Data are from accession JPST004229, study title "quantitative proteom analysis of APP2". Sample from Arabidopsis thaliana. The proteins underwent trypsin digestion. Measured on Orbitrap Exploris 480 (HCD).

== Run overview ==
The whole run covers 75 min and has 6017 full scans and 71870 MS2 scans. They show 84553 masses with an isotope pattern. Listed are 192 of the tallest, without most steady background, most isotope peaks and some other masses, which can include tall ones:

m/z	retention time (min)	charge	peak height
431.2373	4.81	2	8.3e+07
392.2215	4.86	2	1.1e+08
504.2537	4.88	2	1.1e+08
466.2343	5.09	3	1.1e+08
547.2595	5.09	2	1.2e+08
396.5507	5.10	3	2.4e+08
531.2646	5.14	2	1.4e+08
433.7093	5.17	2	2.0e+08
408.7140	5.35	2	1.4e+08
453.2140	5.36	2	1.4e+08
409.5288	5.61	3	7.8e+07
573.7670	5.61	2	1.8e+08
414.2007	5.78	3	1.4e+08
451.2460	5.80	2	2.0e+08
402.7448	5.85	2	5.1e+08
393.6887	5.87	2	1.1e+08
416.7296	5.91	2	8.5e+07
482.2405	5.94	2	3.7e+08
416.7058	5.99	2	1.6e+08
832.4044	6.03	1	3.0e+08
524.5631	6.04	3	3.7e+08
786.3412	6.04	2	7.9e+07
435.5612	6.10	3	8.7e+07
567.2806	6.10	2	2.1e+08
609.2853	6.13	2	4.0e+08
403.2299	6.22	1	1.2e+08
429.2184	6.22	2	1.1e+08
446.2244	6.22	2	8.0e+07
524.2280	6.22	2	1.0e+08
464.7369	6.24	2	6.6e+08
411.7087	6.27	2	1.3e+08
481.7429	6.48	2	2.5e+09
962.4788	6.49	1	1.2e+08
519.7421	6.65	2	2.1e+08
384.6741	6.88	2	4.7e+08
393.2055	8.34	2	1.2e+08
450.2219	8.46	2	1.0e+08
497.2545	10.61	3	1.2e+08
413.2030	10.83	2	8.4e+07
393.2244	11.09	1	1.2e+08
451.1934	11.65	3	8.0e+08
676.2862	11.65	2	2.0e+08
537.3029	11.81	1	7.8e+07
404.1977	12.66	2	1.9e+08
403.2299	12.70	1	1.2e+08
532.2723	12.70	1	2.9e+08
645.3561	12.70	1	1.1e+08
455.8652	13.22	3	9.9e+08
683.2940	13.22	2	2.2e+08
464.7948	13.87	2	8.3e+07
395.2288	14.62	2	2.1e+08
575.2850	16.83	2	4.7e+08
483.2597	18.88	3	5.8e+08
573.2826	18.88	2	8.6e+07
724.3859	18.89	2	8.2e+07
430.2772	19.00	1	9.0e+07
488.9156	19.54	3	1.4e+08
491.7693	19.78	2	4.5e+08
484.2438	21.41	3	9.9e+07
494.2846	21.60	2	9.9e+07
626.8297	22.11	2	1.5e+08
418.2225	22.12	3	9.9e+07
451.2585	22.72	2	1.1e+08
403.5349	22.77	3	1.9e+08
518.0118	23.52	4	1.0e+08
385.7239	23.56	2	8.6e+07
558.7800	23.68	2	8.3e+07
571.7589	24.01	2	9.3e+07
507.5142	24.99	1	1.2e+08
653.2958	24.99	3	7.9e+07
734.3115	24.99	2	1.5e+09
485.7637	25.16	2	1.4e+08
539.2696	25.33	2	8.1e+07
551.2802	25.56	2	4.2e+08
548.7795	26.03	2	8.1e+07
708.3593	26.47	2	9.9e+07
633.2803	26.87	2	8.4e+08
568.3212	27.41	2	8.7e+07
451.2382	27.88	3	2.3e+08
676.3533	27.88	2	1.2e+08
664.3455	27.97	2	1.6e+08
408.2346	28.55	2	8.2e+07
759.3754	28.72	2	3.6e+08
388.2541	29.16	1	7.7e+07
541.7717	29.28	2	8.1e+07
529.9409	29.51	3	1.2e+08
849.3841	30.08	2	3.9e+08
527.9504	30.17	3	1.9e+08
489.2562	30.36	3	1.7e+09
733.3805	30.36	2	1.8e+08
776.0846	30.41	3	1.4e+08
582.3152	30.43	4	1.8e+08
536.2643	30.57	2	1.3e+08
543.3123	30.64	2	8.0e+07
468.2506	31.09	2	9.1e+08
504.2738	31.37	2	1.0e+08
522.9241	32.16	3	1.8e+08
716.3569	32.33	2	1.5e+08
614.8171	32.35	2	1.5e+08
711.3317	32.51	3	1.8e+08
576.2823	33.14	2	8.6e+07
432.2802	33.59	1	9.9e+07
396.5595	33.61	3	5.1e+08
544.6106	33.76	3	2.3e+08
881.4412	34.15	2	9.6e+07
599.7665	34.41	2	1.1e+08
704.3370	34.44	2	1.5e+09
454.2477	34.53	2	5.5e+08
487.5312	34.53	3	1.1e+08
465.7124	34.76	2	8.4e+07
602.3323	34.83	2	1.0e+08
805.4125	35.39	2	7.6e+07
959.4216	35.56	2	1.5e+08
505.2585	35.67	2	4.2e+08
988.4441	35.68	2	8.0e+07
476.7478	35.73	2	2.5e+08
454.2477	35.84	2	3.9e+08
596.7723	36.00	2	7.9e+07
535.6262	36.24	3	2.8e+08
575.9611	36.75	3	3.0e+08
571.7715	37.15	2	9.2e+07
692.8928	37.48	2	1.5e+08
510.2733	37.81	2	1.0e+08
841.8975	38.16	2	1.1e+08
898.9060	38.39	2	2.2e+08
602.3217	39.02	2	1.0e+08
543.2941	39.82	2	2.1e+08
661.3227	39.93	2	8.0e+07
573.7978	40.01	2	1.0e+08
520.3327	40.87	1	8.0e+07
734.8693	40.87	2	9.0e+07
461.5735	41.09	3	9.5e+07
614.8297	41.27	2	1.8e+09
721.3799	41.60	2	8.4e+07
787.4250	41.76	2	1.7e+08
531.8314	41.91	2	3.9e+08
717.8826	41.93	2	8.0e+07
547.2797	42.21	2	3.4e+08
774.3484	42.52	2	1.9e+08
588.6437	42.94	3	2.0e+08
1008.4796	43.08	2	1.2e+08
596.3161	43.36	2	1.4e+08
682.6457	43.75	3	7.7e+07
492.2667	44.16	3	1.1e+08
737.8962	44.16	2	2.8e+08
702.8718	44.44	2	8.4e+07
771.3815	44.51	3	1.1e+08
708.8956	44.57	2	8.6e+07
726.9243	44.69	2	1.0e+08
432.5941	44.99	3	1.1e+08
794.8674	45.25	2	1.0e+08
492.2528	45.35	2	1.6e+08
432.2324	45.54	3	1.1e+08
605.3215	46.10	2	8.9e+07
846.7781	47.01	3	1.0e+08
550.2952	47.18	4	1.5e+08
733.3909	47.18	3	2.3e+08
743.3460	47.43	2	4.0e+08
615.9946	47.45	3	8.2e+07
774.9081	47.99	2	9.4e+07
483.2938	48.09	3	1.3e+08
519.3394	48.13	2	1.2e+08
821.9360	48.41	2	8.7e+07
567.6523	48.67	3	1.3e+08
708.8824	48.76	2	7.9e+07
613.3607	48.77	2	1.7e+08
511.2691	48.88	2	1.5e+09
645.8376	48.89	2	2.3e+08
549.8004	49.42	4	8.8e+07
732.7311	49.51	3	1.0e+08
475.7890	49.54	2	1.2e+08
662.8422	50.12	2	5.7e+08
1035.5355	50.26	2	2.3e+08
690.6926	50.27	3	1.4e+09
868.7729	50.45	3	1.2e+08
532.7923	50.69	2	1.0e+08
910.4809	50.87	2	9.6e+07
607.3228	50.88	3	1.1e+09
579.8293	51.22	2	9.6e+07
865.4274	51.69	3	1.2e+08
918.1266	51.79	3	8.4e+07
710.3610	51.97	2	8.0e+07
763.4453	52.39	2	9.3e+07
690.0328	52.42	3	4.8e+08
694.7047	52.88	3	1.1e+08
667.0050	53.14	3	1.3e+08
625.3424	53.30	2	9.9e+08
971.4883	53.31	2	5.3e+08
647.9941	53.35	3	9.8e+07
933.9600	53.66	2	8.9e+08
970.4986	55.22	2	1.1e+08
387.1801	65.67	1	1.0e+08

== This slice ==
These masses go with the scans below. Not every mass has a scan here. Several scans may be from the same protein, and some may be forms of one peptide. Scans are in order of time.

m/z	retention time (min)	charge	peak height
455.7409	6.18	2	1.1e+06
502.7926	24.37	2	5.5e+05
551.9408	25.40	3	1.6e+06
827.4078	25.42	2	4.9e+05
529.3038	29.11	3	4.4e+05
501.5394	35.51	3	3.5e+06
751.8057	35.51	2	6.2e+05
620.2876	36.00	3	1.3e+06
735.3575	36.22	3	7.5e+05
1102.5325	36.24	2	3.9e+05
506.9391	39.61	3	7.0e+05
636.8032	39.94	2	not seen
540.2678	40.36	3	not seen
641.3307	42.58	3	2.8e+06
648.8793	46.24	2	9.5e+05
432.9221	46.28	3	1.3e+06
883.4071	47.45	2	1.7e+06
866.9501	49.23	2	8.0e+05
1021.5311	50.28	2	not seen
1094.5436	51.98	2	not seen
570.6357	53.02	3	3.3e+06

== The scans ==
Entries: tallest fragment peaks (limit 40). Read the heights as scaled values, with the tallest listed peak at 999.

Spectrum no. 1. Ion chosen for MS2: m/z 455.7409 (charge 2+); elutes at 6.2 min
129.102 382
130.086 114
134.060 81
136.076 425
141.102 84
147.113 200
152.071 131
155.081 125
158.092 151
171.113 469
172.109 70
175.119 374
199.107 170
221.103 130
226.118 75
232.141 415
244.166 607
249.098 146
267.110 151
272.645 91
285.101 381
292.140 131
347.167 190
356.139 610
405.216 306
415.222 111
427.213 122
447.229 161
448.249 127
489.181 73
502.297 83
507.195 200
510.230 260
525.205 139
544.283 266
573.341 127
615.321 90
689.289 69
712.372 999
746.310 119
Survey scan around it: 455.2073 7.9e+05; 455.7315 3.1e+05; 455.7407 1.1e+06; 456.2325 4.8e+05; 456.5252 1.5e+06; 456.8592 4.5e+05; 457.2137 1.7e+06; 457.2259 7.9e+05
Rank 1: TPPAPGQSR, probability 99%
Protein: hypothetical protein (AT9943_LOCUS9219, A0A7G2EJD8)
Fragment assignments:
* 158.092 = y1-NH3
* 171.113 = a2
* 175.119 = y1
* 199.107 = b2
* 226.118 = internal-APG
* 272.645 = y5++
* 405.216 = y8++
* 447.229 = y4
* 544.283 = y5
* 615.321 = y6
* 712.372 = y7

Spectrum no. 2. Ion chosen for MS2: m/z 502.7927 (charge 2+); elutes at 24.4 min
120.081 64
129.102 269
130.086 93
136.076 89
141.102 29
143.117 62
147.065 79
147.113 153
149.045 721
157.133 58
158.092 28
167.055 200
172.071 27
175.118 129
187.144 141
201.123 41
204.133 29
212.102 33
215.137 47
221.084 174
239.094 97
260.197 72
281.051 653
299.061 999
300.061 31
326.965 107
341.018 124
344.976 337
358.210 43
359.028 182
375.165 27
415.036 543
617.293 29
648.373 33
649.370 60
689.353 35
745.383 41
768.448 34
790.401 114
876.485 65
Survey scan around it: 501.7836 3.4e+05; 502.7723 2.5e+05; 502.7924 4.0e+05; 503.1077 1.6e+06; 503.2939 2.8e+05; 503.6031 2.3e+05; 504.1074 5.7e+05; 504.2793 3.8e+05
Rank 1: KPNYLEIK, probability 90%
Protein: Expansin-like A1 (EXLA1, Q9LZT4)
Fragment assignments:
* 129.102 = y1-H2O
* 130.086 = y1-NH3
* 136.076 = imm. Y
* 147.113 = y1
* 260.197 = y2
* 745.383 = b6
* 876.485 = y7

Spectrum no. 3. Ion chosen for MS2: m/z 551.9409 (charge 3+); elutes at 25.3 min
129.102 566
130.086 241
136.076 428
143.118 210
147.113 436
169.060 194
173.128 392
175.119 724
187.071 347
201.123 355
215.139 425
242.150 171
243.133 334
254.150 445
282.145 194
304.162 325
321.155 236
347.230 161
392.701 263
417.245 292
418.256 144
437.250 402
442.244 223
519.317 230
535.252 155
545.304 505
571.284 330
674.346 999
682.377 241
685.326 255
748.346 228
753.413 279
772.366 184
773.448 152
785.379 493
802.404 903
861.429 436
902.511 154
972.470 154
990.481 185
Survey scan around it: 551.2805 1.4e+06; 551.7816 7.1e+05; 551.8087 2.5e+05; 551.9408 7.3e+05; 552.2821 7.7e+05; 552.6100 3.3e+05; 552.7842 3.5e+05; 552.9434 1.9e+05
Rank 1: RGEVENSEAYTASLK, probability 99%
Protein: Probable sucrose-phosphatase 2 (SPP2, Q9SJ66)
Fragment assignments:
* 129.102 = y1-H2O
* 130.086 = y1-NH3
* 136.076 = imm. Y
* 147.113 = y1
* 201.123 = y4-NH3++
* 347.230 = y3
* 442.244 = b4
* 519.317 = y5
* 571.284 = b5
* 682.377 = y6
* 685.326 = b6
* 753.413 = y7
* 772.366 = b7

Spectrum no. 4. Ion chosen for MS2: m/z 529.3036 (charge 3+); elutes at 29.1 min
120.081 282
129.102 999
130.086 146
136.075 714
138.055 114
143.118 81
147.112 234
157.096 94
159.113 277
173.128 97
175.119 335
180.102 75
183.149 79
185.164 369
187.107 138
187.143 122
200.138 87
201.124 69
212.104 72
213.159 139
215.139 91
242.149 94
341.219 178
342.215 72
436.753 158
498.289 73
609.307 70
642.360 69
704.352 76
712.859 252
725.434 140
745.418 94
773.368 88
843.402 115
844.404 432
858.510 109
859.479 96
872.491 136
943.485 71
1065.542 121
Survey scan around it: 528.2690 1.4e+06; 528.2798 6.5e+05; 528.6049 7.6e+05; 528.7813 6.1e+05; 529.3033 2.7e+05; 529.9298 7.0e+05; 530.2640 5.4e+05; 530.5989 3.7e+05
Rank 1: AM(ox)AKPIVGADKDLLK, probability 60%
Protein: Expansin-like A1 (EXLA1, Q9LZT4), if the peptide is right
Fragment assignments:
* 129.102 = y1-H2O
* 130.086 = y1-NH3
* 147.112 = y1
* 187.143 = y3++
* 859.479 = y8

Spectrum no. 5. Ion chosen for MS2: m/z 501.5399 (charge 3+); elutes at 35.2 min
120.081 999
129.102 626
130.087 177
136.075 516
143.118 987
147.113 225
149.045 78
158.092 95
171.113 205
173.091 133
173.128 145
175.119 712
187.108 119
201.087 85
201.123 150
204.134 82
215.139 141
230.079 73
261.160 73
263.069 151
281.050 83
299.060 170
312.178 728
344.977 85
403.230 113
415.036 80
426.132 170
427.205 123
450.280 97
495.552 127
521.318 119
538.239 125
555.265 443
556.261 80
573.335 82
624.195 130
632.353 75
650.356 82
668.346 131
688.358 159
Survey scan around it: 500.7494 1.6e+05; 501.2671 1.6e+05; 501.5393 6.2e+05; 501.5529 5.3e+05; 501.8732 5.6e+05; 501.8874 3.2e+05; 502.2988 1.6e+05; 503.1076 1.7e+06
Rank 1: M(ox)DYM(ox)DFIQDHR, probability 99%
Protein: Glucose-1-phosphate adenylyltransferase large subunit 1, chloroplastic (ADG2, P55229)
Fragment assignments:
* 120.081 = imm. F
* 136.075 = imm. Y
* 158.092 = y1-NH3
* 175.119 = y1
* 261.160 = internal-FI
* 263.069 = b2
* 312.178 = y2
* 426.132 = b3
* 427.205 = y3
* 538.239 = y4-NH3
* 555.265 = y4
* 624.195 = b5-CH4SO
* 668.346 = y5

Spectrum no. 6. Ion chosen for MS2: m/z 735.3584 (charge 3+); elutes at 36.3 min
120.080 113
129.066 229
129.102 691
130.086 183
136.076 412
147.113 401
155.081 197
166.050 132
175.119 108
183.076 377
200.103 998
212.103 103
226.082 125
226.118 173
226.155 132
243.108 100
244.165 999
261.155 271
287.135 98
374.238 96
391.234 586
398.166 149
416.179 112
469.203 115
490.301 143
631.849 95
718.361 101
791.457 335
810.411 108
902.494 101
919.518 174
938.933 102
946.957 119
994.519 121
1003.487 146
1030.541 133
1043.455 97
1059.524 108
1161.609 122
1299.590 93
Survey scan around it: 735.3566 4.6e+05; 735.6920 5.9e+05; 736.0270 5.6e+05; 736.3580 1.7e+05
Rank 1: GAASEAQNGGAENQQSTIVFPK, probability 99%
Protein: Heat shock 70 kDa protein 14 (HSP70-14, Q9S7C0)
Fragment assignments:
* 120.080 = imm. F
* 129.066 = b2
* 129.102 = y1-H2O
* 130.086 = y1-NH3
* 147.113 = y1
* 200.103 = b3
* 226.155 = y2-H2O
* 243.108 = internal-QN
* 244.165 = y2
* 287.135 = b4
* 391.234 = y3
* 398.166 = b5-H2O
* 416.179 = b5
* 469.203 = b6-H2O
* 490.301 = y4
* 791.457 = y7
* 902.494 = y8-NH3
* 919.518 = y8

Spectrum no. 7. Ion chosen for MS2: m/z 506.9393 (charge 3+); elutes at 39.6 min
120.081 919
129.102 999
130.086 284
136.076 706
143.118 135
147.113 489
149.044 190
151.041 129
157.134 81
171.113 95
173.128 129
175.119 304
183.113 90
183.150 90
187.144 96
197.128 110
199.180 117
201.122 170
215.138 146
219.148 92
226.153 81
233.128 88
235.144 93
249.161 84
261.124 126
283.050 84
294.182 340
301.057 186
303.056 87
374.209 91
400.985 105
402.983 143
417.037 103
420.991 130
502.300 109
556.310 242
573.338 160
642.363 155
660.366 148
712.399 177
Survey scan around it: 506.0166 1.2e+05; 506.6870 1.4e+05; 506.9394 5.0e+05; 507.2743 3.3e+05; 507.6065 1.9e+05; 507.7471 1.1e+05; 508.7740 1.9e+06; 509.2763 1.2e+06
Rank 1: KPYIASM(ox)GVYVFK, probability 99%
Protein: Glucose-1-phosphate adenylyltransferase large subunit 1, chloroplastic (ADG2, P55229)
Fragment assignments:
* 120.081 = imm. F
* 129.102 = y1-H2O
* 130.086 = y1-NH3
* 136.076 = imm. Y
* 147.113 = y1
* 197.128 = y3++
* 226.153 = b2
* 233.128 = internal-PY-CO
* 261.124 = internal-PY
* 294.182 = y2
* 374.209 = internal-PYI
* 502.300 = b4
* 556.310 = y4
* 573.338 = b5
* 642.363 = b6-H2O
* 660.366 = b6
* 712.399 = y6

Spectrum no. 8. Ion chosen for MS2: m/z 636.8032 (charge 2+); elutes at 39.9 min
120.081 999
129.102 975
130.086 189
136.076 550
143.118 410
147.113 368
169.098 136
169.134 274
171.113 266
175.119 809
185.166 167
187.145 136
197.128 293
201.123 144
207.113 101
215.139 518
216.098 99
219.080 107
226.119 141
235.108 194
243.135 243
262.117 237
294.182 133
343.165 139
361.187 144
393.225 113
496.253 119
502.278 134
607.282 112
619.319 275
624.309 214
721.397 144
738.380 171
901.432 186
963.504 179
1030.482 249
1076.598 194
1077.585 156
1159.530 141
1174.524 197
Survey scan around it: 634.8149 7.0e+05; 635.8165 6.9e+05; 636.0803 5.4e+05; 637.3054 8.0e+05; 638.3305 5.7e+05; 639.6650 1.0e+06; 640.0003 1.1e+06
Rank 1: IEEYSDEIFK, probability 99%
Protein: Ferredoxin--NADP reductase, root isozyme 2, chloroplastic (RFNR2, Q9S9P8) (or a close relative)
Fragment assignments:
* 120.081 = imm. F
* 129.102 = y1-H2O
* 130.086 = y1-NH3
* 136.076 = imm. Y
* 147.113 = y1
* 215.139 = a2
* 243.135 = b2
* 294.182 = y2
* 738.380 = y6
* 901.432 = y7
* 1030.482 = y8
* 1159.530 = y9

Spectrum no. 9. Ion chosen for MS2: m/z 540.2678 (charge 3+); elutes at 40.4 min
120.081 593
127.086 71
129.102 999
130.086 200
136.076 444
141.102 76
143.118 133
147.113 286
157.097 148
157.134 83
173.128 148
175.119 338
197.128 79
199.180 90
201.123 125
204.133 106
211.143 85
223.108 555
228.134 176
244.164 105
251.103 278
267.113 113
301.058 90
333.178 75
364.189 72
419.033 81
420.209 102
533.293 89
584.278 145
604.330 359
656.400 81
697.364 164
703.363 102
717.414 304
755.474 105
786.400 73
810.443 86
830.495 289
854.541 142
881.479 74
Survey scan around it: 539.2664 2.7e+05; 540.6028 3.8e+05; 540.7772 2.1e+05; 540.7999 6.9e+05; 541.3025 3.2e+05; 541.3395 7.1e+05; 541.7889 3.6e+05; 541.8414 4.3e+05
Rank 1: GVM(ox)FGTEALLNEHGK, probability 98%
Protein: Glutamate dehydrogenase 1 (GDH1, Q43314)
Fragment assignments:
* 120.081 = imm. F
* 129.102 = a2
* 130.086 = y1-NH3
* 147.113 = y1
* 157.097 = b2
* 204.133 = y2
* 584.278 = y5
* 697.364 = y6
* 810.443 = y7
* 881.479 = y8
Further peaks fit a co-eluting peptide: SYLIAISGEK, 2+, precursor 540.80. Ions: b2 251.103, y3 333.178, b3 364.189, y4 420.209, y5 533.293, y6 604.330, y7 717.414, y8 830.495

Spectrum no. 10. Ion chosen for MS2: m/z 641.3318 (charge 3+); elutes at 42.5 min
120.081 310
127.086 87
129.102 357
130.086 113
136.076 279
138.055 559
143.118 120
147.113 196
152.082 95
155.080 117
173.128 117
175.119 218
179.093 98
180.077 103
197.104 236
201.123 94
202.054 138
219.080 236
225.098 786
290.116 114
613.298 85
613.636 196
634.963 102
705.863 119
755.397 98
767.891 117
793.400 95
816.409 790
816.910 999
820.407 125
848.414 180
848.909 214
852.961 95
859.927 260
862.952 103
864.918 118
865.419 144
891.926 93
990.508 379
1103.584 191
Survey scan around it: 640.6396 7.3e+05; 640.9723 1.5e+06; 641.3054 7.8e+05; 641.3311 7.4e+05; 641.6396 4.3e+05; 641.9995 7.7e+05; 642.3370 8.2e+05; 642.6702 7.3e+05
Rank 1: AM(ox)AVDTTILGLSKEEAEK, probability 90%
Protein: Glucose-1-phosphate adenylyltransferase large subunit 1, chloroplastic (ADG2, P55229)
Fragment assignments:
* 129.102 = y1-H2O
* 130.086 = y1-NH3
* 147.113 = y1
* 155.080 = b2-CH4SO
* 219.080 = b2
* 290.116 = b3
* 755.397 = b8-CH4SO
* 820.407 = y7
* 990.508 = y9
* 1103.584 = y10

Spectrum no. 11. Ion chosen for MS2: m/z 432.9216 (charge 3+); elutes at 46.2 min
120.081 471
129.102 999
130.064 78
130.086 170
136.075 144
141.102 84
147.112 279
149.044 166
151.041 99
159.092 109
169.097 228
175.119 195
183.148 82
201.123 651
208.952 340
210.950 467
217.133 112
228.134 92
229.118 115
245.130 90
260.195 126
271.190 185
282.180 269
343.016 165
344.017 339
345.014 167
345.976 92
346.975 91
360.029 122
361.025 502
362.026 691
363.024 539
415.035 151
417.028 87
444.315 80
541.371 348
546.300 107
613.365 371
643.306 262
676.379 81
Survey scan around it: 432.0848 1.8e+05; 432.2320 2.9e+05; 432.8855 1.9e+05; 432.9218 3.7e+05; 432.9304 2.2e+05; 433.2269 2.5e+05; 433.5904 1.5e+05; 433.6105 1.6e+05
Rank 1: NKDGIDIPALLK, probability 90%
Protein: Glutamate dehydrogenase 1 (GDH1, Q43314)
Fragment assignments:
* 129.102 = y1-H2O
* 130.086 = y1-NH3
* 147.112 = y1
* 260.195 = y2
* 271.190 = y5++
* 444.315 = y4
* 541.371 = y5
* 643.306 = b6

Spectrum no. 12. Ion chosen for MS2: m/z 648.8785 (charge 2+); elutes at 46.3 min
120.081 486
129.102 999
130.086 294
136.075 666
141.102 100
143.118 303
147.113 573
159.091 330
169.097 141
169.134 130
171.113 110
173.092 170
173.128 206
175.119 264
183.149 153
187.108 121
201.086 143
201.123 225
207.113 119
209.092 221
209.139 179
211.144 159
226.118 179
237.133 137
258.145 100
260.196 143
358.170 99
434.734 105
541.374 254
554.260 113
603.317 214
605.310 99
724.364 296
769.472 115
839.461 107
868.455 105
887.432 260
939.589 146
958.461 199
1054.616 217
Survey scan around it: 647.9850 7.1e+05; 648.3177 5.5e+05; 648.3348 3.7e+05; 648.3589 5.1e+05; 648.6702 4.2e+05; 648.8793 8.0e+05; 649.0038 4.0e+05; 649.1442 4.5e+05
The same neutral mass as scan 11, in a different charge state and at about the same time. Shared peaks include scan 11's y1, y2 and y5.
Rank 1: NKDGIDIPALLK, probability 99%
Protein: Glutamate dehydrogenase 1 (GDH1, Q43314)
Fragment assignments:
* 129.102 = y1-H2O
* 130.086 = y1-NH3
* 147.113 = y1
* 226.118 = b2-NH3
* 260.196 = y2
* 358.170 = b3
* 541.374 = y5
* 769.472 = y7
* 939.589 = y9
* 1054.616 = y10
Further peaks fit a co-eluting peptide: M(ox)KVEVPVSVAYGLYSER, 3+, precursor 648.34. Ions: y1 175.119, y4 554.260, b5 603.317, y6 724.364, y8 958.461

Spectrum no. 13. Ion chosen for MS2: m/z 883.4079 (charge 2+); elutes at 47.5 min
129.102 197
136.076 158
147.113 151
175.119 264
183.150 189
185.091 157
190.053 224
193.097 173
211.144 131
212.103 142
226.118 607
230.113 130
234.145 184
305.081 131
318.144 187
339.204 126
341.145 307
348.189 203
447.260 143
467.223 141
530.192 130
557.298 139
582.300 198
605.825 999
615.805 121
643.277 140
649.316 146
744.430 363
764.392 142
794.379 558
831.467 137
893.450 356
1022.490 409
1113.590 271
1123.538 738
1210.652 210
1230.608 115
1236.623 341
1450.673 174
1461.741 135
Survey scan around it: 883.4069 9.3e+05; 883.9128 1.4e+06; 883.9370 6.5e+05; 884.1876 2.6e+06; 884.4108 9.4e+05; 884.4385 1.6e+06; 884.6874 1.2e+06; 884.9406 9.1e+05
Rank 1: (ac)-M(ox)DPQLTEVSQQFER, probability 99%
Protein: 26S proteasome non-ATPase regulatory subunit 8 homolog A (RPN12A, Q9SGW3)
Fragment assignments:
* 175.119 = y1
* 190.053 = b1
* 305.081 = b2
* 339.204 = internal-PQL
* 341.145 = internal-DPQ
* 530.192 = b4
* 643.277 = b5
* 794.379 = y6
* 893.450 = y7
* 1022.490 = y8
* 1123.538 = y9
* 1236.623 = y10
* 1461.741 = y12
Further peaks fit a co-eluting peptide: GYPIWHDPNRVDPFLNENASPPNASPSIVNSK, 4+, precursor 883.94. Ions: y1 147.113, y2 234.145, b3 318.144, y3 348.189, y4 447.260, y7 744.430, y11 1113.590, y12 1210.652

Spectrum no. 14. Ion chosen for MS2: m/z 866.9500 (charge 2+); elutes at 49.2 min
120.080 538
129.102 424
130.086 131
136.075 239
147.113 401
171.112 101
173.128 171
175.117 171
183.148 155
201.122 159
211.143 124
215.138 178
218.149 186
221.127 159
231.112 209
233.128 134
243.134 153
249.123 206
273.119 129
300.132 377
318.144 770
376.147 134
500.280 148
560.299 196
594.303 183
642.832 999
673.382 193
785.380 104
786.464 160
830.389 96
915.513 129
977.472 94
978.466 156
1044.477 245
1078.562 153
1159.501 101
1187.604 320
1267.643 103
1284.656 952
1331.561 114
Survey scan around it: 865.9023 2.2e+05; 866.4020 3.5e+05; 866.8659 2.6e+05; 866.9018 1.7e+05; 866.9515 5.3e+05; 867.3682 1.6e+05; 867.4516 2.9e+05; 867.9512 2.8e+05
Rank 1: FTSLPPLFENSPNAAK, probability 99%
Protein: 26S proteasome non-ATPase regulatory subunit 8 homolog A (RPN12A, Q9SGW3)
Fragment assignments:
* 120.080 = imm. F
* 129.102 = y1-H2O
* 130.086 = y1-NH3
* 147.113 = y1
* 183.148 = internal-LP-CO
* 201.122 = y2-NH3
* 211.143 = internal-LP
* 218.149 = y2
* 221.127 = a2
* 231.112 = b2-H2O
* 249.123 = b2
* 318.144 = b3-H2O
* 500.280 = y5
* 594.303 = y11++
* 642.832 = y12++
* 830.389 = y8
* 977.472 = y9
* 1187.604 = y11
* 1267.643 = y12-NH3
* 1284.656 = y12

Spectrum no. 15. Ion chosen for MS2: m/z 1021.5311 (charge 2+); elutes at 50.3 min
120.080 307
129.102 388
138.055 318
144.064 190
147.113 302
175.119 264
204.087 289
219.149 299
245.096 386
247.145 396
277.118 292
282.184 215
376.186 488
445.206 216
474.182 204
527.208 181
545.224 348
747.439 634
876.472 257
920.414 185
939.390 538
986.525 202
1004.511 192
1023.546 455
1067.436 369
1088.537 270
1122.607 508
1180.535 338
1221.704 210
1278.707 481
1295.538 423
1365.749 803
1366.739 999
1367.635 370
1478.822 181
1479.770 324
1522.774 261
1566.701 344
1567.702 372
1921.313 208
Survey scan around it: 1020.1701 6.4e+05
Rank 1: SSTTDALSGVVFEPFKEVK picked at isotope +1, probability 99%
Protein: Ferritin-4, chloroplastic (FER4, Q9S756)
Fragment assignments:
* 120.080 = imm. F
* 129.102 = y1-H2O
* 147.113 = y1
* 376.186 = internal-VFE
* 474.182 = b5-H2O
* 545.224 = b6-H2O
* 747.439 = y6
* 876.472 = y7
* 1023.546 = y8
* 1122.607 = y9
* 1221.704 = y10
* 1278.707 = y11
* 1365.749 = y12
* 1478.822 = y13

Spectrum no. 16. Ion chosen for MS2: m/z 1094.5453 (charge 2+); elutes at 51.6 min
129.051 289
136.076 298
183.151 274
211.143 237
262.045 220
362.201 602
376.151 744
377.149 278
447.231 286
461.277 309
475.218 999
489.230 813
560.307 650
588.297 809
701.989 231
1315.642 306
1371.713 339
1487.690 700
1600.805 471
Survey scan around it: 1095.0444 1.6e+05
Rank 1: LPYDVIATDYDNYALVSGAK, probability 90%
Protein: Chloroplastic lipocalin (CHL, Q9STS7)
Fragment assignments:
* 136.076 = imm. Y
* 183.151 = a2
* 211.143 = b2
* 362.201 = y4
* 376.151 = internal-PYD
* 461.277 = y5
* 475.218 = internal-PYDV
* 489.230 = b4
* 560.307 = a5
* 588.297 = b5
* 1315.642 = y12
* 1487.690 = y14
* 1600.805 = y15

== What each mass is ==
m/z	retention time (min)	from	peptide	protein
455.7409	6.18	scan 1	TPPAPGQSR	hypothetical protein (A0A7G2EJD8)
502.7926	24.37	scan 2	KPNYLEIK	EXLA1
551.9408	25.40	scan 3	RGEVENSEAYTASLK	SPP2
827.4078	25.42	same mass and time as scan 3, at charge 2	RGEVENSEAYTASLK	SPP2
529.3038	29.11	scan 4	AM(ox)AKPIVGADKDLLK (uncertain)	EXLA1, if the peptide is right
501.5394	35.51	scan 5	M(ox)DYM(ox)DFIQDHR	ADG2
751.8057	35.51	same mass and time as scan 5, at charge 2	M(ox)DYM(ox)DFIQDHR	ADG2
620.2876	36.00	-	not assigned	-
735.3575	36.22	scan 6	GAASEAQNGGAENQQSTIVFPK	HSP70-14
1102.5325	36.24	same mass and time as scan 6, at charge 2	GAASEAQNGGAENQQSTIVFPK	HSP70-14
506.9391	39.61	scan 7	KPYIASM(ox)GVYVFK	ADG2
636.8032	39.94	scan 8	IEEYSDEIFK	RFNR2 (or a close relative)
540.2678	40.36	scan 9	GVM(ox)FGTEALLNEHGK	GDH1
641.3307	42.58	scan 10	AM(ox)AVDTTILGLSKEEAEK	ADG2
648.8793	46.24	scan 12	NKDGIDIPALLK	GDH1
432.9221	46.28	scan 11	NKDGIDIPALLK	GDH1
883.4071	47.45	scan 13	(ac)-M(ox)DPQLTEVSQQFER	RPN12A
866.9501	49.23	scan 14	FTSLPPLFENSPNAAK	RPN12A
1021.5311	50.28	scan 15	SSTTDALSGVVFEPFKEVK picked at isotope +1	FER4
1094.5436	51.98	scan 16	LPYDVIATDYDNYALVSGAK	CHL
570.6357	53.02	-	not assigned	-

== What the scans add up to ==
- Scans 5, 7 and 10: 3 peptides of Glucose-1-phosphate adenylyltransferase large subunit 1, chloroplastic (ADG2, P55229). These scans cover residues 223-233 and 279-309 of its 522 residues.
- Scans 9, 11 and 12: 2 peptides of Glutamate dehydrogenase 1 (GDH1, Q43314). These scans cover residues 188-202 and 244-255 of its 411 residues.
- Scans 13 and 14: 2 peptides of 26S proteasome non-ATPase regulatory subunit 8 homolog A (RPN12A, Q9SGW3). These scans cover residues 1-14 and 41-56 of its 267 residues.